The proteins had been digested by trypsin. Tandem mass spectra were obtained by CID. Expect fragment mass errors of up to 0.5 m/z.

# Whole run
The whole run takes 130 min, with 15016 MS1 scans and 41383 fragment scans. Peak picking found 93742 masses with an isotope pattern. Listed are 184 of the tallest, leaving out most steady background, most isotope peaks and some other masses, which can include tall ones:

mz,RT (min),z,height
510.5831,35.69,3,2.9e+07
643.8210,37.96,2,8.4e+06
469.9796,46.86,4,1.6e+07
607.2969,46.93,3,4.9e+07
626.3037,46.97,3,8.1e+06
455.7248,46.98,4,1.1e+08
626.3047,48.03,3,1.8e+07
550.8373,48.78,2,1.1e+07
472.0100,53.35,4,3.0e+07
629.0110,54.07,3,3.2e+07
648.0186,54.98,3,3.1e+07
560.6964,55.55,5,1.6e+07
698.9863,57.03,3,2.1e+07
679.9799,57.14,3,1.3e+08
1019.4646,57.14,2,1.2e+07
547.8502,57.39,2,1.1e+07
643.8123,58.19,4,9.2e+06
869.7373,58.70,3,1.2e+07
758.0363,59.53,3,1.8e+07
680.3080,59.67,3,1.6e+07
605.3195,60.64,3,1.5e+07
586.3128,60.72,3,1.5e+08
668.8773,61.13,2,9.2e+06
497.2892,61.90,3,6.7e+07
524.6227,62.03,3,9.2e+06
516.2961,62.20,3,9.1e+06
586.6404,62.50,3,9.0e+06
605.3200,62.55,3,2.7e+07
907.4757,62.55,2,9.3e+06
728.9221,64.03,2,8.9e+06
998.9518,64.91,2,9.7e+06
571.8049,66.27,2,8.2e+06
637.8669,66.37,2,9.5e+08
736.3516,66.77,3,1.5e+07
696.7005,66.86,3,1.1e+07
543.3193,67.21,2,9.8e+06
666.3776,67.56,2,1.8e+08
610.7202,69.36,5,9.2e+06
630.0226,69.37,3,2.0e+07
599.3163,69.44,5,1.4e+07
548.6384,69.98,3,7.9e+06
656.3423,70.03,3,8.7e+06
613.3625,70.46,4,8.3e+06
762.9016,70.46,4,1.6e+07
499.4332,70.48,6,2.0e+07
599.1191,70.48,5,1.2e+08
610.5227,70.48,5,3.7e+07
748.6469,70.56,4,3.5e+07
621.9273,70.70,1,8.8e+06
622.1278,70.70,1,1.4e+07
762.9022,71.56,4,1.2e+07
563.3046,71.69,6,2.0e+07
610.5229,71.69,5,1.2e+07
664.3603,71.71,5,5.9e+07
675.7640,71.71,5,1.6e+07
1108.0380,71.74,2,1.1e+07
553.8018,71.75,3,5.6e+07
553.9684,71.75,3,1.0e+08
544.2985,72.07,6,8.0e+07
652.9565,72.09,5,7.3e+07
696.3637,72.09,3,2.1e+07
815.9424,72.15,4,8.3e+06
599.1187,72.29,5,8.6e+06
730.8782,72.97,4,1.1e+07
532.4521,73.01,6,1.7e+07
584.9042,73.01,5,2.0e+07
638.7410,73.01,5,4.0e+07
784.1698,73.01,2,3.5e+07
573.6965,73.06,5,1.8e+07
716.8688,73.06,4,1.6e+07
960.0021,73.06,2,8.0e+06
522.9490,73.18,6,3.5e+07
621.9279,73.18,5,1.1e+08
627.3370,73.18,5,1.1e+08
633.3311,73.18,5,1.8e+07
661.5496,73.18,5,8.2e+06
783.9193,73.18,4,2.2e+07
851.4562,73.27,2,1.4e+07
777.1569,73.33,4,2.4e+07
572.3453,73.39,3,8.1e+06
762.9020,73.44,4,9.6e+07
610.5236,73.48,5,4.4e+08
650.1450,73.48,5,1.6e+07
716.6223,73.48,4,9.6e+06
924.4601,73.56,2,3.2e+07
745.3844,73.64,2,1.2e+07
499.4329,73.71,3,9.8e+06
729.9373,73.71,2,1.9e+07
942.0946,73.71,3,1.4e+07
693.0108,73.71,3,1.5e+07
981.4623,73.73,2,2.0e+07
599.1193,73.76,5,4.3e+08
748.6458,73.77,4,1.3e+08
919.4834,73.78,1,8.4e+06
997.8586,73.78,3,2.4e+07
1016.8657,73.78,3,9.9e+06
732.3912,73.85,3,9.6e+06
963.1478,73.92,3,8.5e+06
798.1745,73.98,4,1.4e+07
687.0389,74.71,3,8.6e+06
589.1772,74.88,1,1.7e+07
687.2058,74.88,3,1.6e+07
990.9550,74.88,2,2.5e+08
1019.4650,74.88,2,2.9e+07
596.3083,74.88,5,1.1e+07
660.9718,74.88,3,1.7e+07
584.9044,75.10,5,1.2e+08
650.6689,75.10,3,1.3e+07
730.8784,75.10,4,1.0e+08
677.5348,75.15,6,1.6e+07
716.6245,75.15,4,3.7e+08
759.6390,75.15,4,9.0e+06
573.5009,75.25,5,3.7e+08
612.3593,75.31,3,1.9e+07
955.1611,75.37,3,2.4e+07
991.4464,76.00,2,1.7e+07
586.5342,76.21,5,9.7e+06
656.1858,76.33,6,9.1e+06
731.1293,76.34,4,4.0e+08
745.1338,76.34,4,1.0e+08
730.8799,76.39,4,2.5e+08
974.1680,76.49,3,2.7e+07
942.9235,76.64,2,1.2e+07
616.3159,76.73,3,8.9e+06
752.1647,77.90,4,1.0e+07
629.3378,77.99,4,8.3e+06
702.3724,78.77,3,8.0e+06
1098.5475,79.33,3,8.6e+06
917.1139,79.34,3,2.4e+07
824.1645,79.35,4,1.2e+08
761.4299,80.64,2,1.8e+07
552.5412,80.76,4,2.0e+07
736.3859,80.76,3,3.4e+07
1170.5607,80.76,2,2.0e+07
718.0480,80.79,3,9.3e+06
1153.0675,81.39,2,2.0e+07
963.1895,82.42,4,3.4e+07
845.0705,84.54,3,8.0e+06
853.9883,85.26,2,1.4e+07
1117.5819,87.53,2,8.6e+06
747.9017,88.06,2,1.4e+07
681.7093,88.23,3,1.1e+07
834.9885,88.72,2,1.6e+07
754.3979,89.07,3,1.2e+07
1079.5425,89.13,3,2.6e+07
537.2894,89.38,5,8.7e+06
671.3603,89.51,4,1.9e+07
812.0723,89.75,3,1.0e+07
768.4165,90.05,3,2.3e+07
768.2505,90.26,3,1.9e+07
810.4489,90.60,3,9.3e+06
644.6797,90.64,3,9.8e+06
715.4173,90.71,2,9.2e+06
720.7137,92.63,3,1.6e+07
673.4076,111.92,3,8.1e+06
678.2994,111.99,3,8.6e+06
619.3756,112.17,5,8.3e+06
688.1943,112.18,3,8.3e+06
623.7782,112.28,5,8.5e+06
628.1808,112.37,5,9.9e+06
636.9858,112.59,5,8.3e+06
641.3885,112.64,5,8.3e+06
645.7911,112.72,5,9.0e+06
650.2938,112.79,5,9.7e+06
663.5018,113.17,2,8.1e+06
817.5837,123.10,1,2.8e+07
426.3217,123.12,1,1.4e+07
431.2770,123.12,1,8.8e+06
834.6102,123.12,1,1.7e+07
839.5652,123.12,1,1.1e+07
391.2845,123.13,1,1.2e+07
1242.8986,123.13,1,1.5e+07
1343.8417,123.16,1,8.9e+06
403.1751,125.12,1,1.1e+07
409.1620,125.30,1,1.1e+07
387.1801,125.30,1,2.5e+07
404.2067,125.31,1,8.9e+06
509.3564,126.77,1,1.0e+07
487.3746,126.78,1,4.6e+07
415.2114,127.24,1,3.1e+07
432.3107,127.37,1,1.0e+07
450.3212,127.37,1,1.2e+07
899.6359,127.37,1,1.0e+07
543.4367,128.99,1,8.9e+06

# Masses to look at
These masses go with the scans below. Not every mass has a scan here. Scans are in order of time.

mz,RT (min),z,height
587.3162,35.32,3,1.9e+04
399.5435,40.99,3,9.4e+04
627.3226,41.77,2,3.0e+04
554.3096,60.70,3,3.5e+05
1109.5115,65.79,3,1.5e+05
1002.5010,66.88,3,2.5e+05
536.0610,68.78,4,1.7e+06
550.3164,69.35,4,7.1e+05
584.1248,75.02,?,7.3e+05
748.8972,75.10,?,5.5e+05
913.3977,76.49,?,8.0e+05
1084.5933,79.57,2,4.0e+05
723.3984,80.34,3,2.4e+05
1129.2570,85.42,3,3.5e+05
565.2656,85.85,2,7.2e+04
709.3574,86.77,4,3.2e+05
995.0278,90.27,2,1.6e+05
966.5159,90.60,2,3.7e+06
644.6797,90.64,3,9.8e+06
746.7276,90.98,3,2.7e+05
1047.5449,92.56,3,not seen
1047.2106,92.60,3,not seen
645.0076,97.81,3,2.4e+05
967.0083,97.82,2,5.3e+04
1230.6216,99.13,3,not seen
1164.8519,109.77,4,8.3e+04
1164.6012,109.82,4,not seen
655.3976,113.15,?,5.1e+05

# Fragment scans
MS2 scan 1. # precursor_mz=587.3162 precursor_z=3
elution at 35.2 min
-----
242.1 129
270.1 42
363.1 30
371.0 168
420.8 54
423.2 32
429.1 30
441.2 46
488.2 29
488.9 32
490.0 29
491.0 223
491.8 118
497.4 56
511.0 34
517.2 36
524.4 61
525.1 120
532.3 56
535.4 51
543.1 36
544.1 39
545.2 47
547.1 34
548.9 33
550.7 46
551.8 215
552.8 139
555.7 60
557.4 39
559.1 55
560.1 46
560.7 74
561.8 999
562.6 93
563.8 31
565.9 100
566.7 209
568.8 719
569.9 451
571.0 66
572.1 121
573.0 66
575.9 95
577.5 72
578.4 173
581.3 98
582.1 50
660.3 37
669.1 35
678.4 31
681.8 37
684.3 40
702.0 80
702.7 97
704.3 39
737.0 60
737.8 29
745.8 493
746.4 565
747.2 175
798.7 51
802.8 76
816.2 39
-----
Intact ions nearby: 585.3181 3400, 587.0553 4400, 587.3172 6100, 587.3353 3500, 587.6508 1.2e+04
Candidate: [Carbamidomethyl]-VLSGEDKSNIKAAWGK
Est. probability: 80%
Lower-ranked matches: none
Ion assignments:
y14++	746.4
y10++	551.8
a2	242.1
p-H2O+++	581.3
y13++	702.7
y5	532.3
b2	270.1
y6	660.3

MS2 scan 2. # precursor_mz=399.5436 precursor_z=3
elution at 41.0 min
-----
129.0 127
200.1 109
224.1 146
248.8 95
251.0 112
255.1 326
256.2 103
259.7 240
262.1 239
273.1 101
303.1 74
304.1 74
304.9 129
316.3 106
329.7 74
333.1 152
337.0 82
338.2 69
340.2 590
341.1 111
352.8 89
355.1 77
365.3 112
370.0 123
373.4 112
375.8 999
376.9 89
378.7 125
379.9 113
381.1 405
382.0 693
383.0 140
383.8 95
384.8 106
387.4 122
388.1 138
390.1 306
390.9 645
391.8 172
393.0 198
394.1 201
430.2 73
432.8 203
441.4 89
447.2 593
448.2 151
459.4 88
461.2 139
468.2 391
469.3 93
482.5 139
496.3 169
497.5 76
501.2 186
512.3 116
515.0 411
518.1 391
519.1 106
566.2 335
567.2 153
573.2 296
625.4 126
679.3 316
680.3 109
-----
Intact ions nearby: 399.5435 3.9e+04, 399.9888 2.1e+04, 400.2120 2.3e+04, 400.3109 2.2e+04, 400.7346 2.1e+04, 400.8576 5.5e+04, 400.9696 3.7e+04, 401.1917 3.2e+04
Candidate: RDFFLANASR
Est. probability: 99%
Lower-ranked matches: none
Ion assignments:
b6++	375.8
y4	447.2
b5++	340.2
b8++	468.2
y5	518.1
b4	566.2
b2-NH3	255.1
b5	679.3
y7++	390.1
y5++	259.7
y2	262.1
b7++	432.8
b4 13C	567.2
y3	333.1
y4 13C	448.2
a1	129.0
b5 13C	680.3
y6++	316.3
y5 13C	519.1
y4-NH3	430.2

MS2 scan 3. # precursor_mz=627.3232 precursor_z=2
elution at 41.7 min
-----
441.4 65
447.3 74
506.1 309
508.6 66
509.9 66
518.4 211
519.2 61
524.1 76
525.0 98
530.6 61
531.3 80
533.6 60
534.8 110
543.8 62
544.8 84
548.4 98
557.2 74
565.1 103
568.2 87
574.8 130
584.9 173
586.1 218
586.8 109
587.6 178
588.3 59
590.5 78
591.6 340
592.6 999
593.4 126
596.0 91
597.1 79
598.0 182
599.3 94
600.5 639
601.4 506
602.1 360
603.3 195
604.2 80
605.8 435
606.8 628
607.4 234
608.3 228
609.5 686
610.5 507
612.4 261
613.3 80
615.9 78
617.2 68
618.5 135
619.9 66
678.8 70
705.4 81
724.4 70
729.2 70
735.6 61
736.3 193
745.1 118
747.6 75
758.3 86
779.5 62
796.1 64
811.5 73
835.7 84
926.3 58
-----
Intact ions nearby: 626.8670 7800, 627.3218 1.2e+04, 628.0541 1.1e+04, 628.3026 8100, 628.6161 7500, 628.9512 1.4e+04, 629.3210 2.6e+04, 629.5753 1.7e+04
Candidate: none found

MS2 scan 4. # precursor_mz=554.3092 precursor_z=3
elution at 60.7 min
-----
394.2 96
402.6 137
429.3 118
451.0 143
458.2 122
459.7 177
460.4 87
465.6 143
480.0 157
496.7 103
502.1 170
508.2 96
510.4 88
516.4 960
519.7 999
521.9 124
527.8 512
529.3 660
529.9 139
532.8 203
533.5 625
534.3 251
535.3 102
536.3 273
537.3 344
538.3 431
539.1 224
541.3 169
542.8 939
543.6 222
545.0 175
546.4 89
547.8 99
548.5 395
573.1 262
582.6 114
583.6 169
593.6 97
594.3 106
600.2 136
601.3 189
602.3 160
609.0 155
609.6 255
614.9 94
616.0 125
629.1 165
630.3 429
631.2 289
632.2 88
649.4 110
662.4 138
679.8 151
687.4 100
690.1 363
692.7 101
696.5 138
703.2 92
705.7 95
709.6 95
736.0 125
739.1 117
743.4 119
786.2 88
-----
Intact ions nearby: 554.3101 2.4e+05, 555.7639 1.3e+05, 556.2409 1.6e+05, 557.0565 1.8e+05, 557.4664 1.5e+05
Candidate: RFSLAGATNLN[Deamidated]GGLLR
Est. probability: 90%
Lower-ranked matches: none
Ion assignments:
b10++	516.4
y6	630.3
p-H2O+++	548.5
y9++	480.0
y4	458.2
y7	743.4
y8++	429.3
b14++	687.4

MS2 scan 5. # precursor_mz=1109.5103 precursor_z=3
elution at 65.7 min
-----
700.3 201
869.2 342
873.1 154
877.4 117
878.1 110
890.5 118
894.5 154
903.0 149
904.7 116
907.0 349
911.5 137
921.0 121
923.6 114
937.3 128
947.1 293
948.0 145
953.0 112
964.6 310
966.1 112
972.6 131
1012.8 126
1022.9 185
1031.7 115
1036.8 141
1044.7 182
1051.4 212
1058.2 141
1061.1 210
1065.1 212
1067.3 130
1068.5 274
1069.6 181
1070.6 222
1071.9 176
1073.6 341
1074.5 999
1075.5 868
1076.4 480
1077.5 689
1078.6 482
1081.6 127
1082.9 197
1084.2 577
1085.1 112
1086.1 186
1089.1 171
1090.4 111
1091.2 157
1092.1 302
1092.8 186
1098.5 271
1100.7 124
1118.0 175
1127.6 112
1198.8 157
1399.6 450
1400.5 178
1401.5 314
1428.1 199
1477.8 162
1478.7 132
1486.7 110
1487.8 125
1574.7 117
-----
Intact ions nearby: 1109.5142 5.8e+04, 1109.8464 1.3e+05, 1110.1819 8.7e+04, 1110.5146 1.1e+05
Candidate: LSQKS[Phospho]PSLEEGADAFISSPDIPGTSEETPEK
Est. probability: 55%
Lower-ranked matches: LS[Phospho]QKSPSLEEGADAFISSPDIPGTSEETPEK, 15%; LSQKSPS[Phospho]LEEGADAFISSPDIPGTSEETPEK, 15%
These differ only in where the modification sits.
Ion assignments under the best match:
y10	1074.5
y13	1399.6
b18++	964.6
b20++	1070.6
y13++	700.3
y13 13C	1400.5
b28++	1477.8
b10-H3PO4	1081.6
b19++	1012.8
y14 13C	1487.8
b17++	921.0
b16++	877.4
y18++	953.0
y14	1486.7

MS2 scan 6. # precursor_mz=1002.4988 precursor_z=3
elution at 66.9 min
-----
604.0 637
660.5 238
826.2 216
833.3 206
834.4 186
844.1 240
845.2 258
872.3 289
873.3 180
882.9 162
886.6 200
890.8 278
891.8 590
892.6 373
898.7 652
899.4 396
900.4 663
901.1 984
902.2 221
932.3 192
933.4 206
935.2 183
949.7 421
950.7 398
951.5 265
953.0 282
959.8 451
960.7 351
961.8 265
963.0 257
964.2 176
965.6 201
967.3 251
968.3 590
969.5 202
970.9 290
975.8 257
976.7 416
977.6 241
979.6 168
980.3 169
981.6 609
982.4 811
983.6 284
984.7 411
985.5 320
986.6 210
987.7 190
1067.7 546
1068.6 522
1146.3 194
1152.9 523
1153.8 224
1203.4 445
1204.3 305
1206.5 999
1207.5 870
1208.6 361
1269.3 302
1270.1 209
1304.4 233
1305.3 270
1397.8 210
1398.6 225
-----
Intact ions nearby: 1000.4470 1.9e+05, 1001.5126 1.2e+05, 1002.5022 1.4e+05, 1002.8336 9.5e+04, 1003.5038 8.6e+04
Candidate: VLGEAMTGISQNAKN[Deamidated]GNLPEFGDAIATASK
Est. probability: 50%
Lower-ranked matches: VLGEAMTGISQN[Deamidated]AKNGNLPEFGDAIATASK, 15%; VLGEAMTGISQNAKNGN[Deamidated]LPEFGDAIATASK, 10%; VLGEAMTGISQ[Deamidated]NAKNGNLPEFGDAIATASK, 5%
These differ only in where the modification sits.
Ion assignments under the best match:
y12	1206.5
y12 13C	1207.5
b18++	900.4
y12++	604.0
y21++	1067.7
y23++	1152.9
y24++	1203.4
b9	872.3
b17++	844.1
y13++	660.5
y26++	1304.4
y9	833.3
b9 13C	873.3
y10	980.3

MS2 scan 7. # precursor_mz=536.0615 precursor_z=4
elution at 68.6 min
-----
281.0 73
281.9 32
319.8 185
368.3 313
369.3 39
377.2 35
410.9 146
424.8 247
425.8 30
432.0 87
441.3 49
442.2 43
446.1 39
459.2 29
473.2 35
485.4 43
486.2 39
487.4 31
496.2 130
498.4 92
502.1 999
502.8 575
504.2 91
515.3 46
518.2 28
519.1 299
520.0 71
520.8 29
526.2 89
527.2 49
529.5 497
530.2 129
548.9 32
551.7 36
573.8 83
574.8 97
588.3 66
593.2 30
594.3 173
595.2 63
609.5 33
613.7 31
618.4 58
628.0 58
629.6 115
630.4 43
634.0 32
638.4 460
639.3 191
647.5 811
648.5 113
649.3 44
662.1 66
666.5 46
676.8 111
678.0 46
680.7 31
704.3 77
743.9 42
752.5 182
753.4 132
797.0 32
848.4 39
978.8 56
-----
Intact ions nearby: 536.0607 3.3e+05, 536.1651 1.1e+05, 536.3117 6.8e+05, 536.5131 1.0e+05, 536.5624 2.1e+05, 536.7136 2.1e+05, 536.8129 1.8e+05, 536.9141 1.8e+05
Candidate: ISRPIAPIFIRDFETLPR
Est. probability: 90%
Lower-ranked matches: none
Ion assignments:
y12+++	502.1
y10++	647.5
b6	638.4
b7++	368.3
b8++	424.8
b6 13C	639.3
b6++	319.8
y12++	752.5
y17+++	676.8
b9++	498.4
y10+++	432.0
y9++	573.8
b8	848.4

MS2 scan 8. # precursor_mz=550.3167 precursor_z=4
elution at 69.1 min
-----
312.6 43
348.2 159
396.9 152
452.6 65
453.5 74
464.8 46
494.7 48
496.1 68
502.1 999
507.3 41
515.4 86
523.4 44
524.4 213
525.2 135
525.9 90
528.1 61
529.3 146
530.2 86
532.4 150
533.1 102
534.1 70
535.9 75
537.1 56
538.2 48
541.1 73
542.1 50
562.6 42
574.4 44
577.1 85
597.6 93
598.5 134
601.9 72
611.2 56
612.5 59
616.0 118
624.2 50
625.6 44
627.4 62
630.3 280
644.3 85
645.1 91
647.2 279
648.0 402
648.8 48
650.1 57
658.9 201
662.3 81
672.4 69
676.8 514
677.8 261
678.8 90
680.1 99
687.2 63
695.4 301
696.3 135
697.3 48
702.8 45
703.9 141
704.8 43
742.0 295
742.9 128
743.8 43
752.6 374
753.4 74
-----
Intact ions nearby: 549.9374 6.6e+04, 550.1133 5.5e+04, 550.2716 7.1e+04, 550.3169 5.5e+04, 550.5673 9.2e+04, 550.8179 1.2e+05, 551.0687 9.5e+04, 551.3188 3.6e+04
Candidate: [Carbamidomethyl]-ISRPIAPIFIRDFETLPR
Est. probability: 35%
Lower-ranked matches: none
Ion assignments:
y12+++	502.1
y17+++	676.8
y12++	752.6
b6	695.4
b6++	348.2
b7++	396.9
y11++	703.9
b6 13C	696.3

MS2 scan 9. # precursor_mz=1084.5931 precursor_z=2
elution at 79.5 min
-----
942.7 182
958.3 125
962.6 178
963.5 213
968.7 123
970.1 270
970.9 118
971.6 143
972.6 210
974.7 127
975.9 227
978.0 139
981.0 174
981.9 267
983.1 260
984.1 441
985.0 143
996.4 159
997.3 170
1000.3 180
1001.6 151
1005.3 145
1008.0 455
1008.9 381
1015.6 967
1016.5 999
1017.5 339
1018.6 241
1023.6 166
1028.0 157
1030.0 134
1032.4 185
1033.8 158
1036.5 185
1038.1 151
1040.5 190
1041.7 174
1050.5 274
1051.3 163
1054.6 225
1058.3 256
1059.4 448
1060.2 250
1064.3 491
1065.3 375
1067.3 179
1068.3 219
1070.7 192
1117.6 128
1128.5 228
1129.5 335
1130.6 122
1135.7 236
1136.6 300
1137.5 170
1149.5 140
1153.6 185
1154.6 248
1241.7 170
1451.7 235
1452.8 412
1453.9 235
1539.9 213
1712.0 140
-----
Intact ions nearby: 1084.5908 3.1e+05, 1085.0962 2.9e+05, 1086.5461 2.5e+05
Candidate: LTATAGDSPLLIGAD[Carbamidomethyl]NVLELK
Est. probability: 30%
Lower-ranked matches: LTATAGDSPLLIGADNVLE[Carbamidomethyl]LK, 10%
These differ only in where the modification sits.
Ion assignments under the best match:
y9	1015.6
b12-H2O	1135.7
y13	1451.7
y10	1128.5
b11	1040.5
b12	1153.6
y11	1241.7
y20++	1028.0
y8	958.3

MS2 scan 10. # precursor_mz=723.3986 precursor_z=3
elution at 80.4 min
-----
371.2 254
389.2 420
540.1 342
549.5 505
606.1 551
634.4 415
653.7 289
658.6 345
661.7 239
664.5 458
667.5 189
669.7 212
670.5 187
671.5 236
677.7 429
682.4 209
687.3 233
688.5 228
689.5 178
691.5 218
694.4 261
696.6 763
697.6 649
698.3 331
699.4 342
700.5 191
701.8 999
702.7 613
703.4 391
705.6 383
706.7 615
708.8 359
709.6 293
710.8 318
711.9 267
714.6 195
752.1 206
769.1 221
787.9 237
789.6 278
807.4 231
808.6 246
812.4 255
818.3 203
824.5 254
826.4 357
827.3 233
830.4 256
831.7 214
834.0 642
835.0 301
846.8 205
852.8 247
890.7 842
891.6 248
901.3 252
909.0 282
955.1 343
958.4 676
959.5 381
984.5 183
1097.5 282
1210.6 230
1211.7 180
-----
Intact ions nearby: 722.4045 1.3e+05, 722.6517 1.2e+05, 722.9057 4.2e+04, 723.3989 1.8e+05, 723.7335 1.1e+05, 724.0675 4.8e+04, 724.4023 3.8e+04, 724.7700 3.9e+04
Candidate: [Carbamidomethyl]-LTATAGDSPLLIGADNVLELK
Est. probability: 25%
Lower-ranked matches: LTATAGD[Carbamidomethyl]SPLLIGADNVLELK, 5%
These differ only in where the modification sits.
Ion assignments under the best match:
b18++	890.7
y9	958.4
b17++	834.0
b12++	606.1
b11++	549.5
y3	389.2
b13++	634.4
y9 13C	959.5
b19++	955.1
y13++	698.3
b11	1097.5
y7	830.4
y7-H2O	812.4
y3-H2O	371.2
y8	901.3
b7	687.3
b12	1210.6
b14++	669.7
b10	984.5
b12 13C	1211.7

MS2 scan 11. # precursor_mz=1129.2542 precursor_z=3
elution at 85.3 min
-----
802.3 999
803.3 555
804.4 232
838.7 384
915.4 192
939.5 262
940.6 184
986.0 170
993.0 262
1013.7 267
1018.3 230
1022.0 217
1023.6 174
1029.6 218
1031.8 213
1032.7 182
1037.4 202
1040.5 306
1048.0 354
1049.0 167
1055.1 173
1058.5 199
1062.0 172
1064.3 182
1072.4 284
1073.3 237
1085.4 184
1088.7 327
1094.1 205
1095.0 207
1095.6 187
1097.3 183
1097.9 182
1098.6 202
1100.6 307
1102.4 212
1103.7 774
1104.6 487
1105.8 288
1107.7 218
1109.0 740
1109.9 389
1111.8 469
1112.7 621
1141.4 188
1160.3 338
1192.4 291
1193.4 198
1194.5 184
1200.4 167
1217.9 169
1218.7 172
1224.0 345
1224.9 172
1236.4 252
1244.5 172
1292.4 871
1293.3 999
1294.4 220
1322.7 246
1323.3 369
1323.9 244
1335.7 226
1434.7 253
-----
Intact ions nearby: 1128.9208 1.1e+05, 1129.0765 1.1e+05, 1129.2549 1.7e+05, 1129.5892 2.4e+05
Candidate: AVDQSVLLLKPESELSPSWIYNLPGMQQNK as its M+1 isotope
Est. probability: 45%
Lower-ranked matches: AVDQSVLLLKPESELSPSWIYN[Deamidated]LPGMQQNK, 10%
The extra dalton could be deamidation or an isotope peak.
Ion assignments under the best match:
y7	802.3
b23++	1292.4
y7 13C	803.3
y21++	1224.0
b19++	1040.5
y10	1192.4
b9	939.5
b26++	1434.7
y10 13C	1193.4
y8	915.4
b9 13C	940.6
b20++	1097.3

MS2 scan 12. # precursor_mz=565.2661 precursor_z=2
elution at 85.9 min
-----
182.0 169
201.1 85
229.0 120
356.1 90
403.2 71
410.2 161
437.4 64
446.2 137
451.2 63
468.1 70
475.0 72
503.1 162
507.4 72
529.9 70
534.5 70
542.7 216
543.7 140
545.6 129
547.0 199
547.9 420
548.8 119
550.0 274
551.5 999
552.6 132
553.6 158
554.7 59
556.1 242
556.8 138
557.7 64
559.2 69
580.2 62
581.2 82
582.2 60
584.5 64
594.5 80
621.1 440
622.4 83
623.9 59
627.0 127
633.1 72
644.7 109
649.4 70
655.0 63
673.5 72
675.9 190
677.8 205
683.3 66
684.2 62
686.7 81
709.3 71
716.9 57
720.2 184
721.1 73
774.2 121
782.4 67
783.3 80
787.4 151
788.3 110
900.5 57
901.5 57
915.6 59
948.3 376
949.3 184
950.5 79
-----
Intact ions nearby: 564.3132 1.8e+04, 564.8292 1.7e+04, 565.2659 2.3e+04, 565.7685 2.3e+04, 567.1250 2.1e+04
Candidate: LELFGC[Carbamidomethyl]DIY
Est. probability: 95%
Lower-ranked matches: none
Ion assignments:
b8	948.3
p-H2O++	556.1
b8 13C	949.3
b6	720.2
y1	182.0
b4	503.1
y3	410.2
y5	627.0
y6	774.2
b3	356.1
b6 13C	721.1

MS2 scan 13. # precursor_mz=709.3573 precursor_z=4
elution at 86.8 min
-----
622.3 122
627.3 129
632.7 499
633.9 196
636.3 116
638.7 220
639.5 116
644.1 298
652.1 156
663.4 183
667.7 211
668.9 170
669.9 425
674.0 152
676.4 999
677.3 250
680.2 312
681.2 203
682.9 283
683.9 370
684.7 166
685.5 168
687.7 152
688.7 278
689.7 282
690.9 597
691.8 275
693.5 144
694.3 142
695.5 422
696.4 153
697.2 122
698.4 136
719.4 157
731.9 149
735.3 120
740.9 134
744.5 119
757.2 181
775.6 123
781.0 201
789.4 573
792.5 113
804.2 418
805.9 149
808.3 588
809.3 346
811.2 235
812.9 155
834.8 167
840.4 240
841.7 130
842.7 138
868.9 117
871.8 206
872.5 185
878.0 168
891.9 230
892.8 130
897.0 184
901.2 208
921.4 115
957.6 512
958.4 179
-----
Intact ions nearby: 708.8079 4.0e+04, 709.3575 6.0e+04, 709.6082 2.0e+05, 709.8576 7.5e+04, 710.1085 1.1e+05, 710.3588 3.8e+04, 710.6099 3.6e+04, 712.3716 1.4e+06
Candidate: AEDENEKERELQLESLLGAFESLGK
Est. probability: 98%
Lower-ranked matches: none
Ion assignments:
b17+++	676.4
y8	808.3
b16++	957.6
b18+++	695.5
y8 13C	809.3
y6	680.2
y9	921.4

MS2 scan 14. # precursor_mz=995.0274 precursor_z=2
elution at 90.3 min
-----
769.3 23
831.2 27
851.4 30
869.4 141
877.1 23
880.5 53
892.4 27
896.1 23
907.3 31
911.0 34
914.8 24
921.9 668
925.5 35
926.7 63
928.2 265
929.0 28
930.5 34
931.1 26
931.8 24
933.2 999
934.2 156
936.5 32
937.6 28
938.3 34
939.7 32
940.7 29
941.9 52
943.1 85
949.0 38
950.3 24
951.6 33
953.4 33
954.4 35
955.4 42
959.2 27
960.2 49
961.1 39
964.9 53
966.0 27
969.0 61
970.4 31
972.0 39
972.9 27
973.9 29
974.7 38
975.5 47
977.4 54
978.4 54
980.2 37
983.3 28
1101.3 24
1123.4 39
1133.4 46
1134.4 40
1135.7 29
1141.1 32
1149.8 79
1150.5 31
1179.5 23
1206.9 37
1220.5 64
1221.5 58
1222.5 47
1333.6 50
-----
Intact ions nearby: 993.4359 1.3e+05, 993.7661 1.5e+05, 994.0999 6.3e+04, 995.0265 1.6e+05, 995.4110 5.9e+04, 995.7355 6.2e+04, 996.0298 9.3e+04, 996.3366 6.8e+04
Candidate: NDVLTLLSSINKD[Carbamidomethyl]WWK
Est. probability: 15%
Lower-ranked matches: NDVLTLLSSINK[Carbamidomethyl]DWWK, 10%
These differ only in where the modification sits.
Ion assignments under the best match:
y6	933.2
b15++	921.9
y6 13C	934.2
y9	1220.5
y9 13C	1221.5
y10	1333.6
y8	1133.4
y8 13C	1134.4
b7	769.3

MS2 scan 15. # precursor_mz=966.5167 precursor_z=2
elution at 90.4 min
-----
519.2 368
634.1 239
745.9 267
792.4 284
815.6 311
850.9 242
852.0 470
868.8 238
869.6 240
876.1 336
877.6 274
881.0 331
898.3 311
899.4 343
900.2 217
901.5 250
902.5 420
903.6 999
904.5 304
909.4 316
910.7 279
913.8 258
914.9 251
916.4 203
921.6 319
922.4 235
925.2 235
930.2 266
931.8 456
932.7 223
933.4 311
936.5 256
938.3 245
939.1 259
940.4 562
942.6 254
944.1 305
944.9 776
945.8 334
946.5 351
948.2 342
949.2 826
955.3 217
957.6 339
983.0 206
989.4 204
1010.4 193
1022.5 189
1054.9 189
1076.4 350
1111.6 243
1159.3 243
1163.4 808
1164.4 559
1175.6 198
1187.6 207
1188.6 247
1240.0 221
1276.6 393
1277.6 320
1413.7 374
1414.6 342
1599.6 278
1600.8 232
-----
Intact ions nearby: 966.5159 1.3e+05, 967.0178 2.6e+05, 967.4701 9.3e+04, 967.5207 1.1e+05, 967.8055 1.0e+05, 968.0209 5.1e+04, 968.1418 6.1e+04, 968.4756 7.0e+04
Candidate: NDVLTLLSSINKDWWK
Est. probability: 99%
Lower-ranked matches: none
Ion assignments:
y9	1163.4
y9 13C	1164.4
y14++	852.0
y10	1276.6
b13	1413.7
y3	519.2
y8	1076.4
b13 13C	1414.6
p-H2O++	957.6
y6	876.1
y10 13C	1277.6
y15++	909.4
b14	1599.6
y12++	745.9
y4	634.1
b14 13C	1600.8
y7	989.4

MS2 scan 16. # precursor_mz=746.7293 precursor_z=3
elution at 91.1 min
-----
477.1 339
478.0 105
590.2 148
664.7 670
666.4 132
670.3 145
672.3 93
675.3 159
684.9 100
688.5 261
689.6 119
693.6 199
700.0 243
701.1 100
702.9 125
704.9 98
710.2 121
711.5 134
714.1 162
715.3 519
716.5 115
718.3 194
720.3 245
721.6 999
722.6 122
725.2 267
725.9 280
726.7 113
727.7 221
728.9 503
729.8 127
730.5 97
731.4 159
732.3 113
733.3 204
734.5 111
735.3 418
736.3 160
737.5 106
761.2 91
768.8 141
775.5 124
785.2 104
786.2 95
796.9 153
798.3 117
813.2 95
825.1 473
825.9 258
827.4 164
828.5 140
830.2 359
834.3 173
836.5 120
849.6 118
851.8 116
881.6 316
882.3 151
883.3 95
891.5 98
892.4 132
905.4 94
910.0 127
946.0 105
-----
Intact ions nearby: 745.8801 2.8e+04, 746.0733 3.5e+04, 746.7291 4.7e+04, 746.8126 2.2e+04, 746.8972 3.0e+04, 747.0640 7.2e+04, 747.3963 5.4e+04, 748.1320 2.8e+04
Candidate: AALTEVSLGSIYQAMILGADSK
Est. probability: 90%
Lower-ranked matches: none
Ion assignments:
b16++	825.1
y5	477.1
b17++	881.6
y6	590.2
b18++	910.0
b14++	702.9
y5 13C	478.0
y9	905.4
b7	672.3

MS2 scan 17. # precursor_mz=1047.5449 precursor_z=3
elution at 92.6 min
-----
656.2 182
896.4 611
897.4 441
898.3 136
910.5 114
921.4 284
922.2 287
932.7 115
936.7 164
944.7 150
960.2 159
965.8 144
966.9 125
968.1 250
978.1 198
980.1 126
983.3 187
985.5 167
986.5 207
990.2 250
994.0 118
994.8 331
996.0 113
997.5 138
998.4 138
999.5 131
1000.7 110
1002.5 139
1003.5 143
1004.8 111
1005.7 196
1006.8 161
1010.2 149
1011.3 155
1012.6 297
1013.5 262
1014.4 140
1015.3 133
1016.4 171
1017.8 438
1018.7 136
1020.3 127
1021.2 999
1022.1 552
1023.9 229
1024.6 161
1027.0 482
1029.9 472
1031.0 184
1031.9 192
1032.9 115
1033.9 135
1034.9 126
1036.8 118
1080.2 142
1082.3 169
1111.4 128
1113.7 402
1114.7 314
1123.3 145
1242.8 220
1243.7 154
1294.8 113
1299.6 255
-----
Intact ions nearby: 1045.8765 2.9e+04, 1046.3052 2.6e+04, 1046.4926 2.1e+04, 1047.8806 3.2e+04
Candidate: MNPSLLSPQGSELFLLNDTWPSNLGPALK as its M+1 isotope
Est. probability: 30%
Lower-ranked matches: none
Ion assignments:
y9	896.4
b19++	1029.9
y9 13C	897.4
b20-H2O++	1113.7
y23++	1242.8
b6	656.2

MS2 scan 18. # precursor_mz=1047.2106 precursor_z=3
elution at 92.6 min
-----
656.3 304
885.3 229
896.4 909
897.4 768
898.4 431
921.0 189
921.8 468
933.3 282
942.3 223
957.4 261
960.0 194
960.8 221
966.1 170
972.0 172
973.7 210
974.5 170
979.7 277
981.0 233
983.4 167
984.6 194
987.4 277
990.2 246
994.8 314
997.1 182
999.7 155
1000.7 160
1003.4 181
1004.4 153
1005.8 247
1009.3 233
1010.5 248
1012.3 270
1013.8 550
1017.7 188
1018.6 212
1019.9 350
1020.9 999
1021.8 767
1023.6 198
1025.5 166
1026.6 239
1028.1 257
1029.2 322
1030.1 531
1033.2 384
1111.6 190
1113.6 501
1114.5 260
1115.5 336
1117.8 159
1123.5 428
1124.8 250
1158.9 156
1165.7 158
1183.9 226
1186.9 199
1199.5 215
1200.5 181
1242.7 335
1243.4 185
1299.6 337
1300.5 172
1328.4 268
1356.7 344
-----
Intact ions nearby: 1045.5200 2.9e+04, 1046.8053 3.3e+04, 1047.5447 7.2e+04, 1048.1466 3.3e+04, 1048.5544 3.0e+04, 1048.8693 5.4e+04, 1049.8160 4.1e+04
Candidate: MNPSLLSPQGSELFLLNDTWPSNLGPALK
Est. probability: 60%
Lower-ranked matches: none
Ion assignments:
y9	896.4
b20-H2O++	1113.6
b17++	921.8
b25++	1356.7
y24++	1299.6
y23++	1242.7
b6	656.3
b24++	1328.4
b10	1025.5

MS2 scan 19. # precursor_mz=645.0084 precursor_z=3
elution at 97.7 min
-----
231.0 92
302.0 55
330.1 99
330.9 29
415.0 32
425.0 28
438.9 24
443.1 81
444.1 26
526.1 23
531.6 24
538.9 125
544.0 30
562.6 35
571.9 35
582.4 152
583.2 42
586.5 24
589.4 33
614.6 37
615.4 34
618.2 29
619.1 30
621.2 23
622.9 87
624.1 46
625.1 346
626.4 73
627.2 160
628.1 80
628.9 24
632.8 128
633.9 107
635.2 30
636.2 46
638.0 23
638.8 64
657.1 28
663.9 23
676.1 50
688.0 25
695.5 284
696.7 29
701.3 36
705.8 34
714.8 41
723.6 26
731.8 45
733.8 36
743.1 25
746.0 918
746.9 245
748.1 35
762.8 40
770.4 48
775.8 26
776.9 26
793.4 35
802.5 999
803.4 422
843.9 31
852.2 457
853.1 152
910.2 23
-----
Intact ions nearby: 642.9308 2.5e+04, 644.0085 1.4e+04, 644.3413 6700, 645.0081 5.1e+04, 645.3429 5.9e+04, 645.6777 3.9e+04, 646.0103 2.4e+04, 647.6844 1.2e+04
Candidate: N[Deamidated]DVLTLLSSINKDWWK
Est. probability: 98%
Lower-ranked matches: none
Ion assignments:
y13++	802.5
y12++	746.0
y14++	852.2
y11++	695.5
y9++	582.4
y8++	538.9
b3	330.1
b2	231.0
b4	443.1
y10++	638.8
a3	302.0
b7	770.4
b4 13C	444.1

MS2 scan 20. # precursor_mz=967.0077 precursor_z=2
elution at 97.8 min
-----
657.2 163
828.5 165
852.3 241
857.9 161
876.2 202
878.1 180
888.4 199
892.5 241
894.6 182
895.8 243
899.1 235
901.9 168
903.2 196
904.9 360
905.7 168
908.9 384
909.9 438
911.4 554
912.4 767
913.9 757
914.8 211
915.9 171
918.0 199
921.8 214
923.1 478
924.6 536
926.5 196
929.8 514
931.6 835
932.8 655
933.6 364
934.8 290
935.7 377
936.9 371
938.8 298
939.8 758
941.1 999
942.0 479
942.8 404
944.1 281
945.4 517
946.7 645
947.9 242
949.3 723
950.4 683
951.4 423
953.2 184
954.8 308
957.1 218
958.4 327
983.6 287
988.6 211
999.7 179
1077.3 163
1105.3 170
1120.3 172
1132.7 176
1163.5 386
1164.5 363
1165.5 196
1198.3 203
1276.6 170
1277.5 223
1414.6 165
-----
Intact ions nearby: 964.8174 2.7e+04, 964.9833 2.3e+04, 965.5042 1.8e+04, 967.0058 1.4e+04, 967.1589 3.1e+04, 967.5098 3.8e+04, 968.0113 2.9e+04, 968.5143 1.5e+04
Candidate: N[Deamidated]DVLTLLSSINKDWWK
Est. probability: 30%
Lower-ranked matches: NDVLTLLSSIN[Deamidated]KDWWK, 5%
These differ only in where the modification sits.
Ion assignments under the best match:
y9	1163.5
p-H2O++	958.4
b9-H2O	926.5
y10	1276.6
b13	1414.6
b6	657.2

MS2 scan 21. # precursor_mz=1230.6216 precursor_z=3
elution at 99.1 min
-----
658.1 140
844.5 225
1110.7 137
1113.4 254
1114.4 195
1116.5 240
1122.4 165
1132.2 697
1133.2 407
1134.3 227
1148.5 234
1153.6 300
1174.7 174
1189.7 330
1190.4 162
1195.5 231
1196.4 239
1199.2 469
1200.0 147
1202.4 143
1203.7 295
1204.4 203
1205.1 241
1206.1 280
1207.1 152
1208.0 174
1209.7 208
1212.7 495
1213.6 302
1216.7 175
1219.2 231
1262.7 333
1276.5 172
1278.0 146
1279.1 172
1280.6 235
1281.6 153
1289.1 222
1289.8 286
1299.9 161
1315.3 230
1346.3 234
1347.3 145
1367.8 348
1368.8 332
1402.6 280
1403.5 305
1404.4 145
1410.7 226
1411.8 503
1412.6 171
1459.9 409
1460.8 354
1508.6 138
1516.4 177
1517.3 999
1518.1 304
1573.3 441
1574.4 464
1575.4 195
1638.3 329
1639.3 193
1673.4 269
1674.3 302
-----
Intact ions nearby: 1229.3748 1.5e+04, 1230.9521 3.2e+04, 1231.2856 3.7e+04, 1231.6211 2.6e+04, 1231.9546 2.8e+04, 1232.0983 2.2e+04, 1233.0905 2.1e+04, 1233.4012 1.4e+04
Candidate: no confident match

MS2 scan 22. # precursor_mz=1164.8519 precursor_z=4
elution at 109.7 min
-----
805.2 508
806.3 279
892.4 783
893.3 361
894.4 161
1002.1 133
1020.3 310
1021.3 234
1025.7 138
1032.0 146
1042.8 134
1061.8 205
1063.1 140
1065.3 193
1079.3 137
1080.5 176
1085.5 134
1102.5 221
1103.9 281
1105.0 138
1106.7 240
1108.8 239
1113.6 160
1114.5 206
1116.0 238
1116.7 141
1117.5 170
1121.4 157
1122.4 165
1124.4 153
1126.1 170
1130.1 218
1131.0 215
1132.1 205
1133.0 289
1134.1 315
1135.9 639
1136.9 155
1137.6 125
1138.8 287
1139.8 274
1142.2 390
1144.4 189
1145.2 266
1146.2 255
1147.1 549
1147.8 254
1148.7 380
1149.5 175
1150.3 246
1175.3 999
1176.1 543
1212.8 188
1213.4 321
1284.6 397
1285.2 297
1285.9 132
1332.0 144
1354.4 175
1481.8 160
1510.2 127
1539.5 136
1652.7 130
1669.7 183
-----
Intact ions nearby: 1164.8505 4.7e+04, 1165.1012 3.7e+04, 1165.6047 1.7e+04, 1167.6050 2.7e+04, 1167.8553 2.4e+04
Candidate: VILQAANSDIQQAWVQDINQVLETQRDFLN[Deamidated]ALQSPIEYQR
Est. probability: 20%
Lower-ranked matches: VILQAANSDIQQAWVQDINQVLETQRDFLNALQSPIEYQR as its M+1 isotope, 10%; VILQAANSDIQQAWVQDINQVLETQ[Deamidated]RDFLNALQSPIEYQR, 10%; VILQAANSDIQQAWVQDINQVLETQRDFLNALQ[Deamidated]SPIEYQR, 10%
Ion assignments under the best match:
y7	892.4
y6	805.2
y7 13C	893.3
y8	1020.3
y6 13C	806.3
y8 13C	1021.3
y28+++	1126.1
b26++	1481.8
y22++	1332.0
b27++	1539.5
y27++	1652.7
y25++	1510.2

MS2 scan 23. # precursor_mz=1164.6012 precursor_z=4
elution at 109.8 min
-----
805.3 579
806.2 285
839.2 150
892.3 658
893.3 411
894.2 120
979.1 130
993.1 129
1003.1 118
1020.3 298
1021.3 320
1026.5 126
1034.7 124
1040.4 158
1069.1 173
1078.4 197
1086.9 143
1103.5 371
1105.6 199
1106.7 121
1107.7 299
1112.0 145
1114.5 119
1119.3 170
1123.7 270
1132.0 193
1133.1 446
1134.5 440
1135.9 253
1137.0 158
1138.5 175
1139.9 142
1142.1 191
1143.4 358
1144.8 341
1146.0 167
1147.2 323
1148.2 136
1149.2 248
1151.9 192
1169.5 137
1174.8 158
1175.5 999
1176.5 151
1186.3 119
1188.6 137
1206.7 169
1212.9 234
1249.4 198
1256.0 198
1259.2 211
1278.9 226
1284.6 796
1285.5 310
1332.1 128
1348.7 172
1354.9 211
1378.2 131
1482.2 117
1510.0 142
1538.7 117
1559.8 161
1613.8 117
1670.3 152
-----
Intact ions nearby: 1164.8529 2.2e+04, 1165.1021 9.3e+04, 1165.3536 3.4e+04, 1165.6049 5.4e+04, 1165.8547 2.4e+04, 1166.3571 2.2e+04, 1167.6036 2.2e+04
Candidate: VILQAANSDIQQAWVQDINQVLETQRDFLNALQSPIEYQR
Est. probability: 90%
Lower-ranked matches: none
Ion assignments:
y7	892.3
y6	805.3
y7 13C	893.3
y8	1020.3
y6 13C	806.2
y25++	1510.0
b14	1538.7

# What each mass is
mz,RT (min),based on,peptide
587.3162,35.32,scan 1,[Carbamidomethyl]-VLSGEDKSNIKAAWGK (uncertain)
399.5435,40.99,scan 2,RDFFLANASR
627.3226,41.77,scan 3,no label
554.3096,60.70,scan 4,RFSLAGATNLN[Deamidated]GGLLR
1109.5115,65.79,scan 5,LSQKS[Phospho]PSLEEGADAFISSPDIPGTSEETPEK (site uncertain)
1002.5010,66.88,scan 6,VLGEAMTGISQNAKN[Deamidated]GNLPEFGDAIATASK (uncertain)
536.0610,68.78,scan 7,ISRPIAPIFIRDFETLPR
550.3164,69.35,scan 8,[Carbamidomethyl]-ISRPIAPIFIRDFETLPR (only a guess)
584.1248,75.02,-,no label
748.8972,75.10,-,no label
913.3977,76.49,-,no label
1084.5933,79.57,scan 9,LTATAGDSPLLIGAD[Carbamidomethyl]NVLELK (only a guess)
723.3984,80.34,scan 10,[Carbamidomethyl]-LTATAGDSPLLIGADNVLELK (only a guess)
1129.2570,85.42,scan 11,AVDQSVLLLKPESELSPSWIYNLPGMQQNK as its M+1 isotope (only a guess)
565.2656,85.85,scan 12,LELFGC[Carbamidomethyl]DIY
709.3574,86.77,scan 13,AEDENEKERELQLESLLGAFESLGK
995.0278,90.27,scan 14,NDVLTLLSSINKD[Carbamidomethyl]WWK (only a guess)
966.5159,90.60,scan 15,NDVLTLLSSINKDWWK
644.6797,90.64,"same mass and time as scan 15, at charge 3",NDVLTLLSSINKDWWK
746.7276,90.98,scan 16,AALTEVSLGSIYQAMILGADSK
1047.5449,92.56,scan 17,MNPSLLSPQGSELFLLNDTWPSNLGPALK as its M+1 isotope (only a guess)
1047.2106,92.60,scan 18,MNPSLLSPQGSELFLLNDTWPSNLGPALK (uncertain)
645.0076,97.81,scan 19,N[Deamidated]DVLTLLSSINKDWWK
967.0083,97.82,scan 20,N[Deamidated]DVLTLLSSINKDWWK (only a guess)
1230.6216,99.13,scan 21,no label
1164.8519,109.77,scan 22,VILQAANSDIQQAWVQDINQVLETQRDFLN[Deamidated]ALQSPIEYQR (only a guess)
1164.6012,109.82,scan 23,VILQAANSDIQQAWVQDINQVLETQRDFLNALQSPIEYQR
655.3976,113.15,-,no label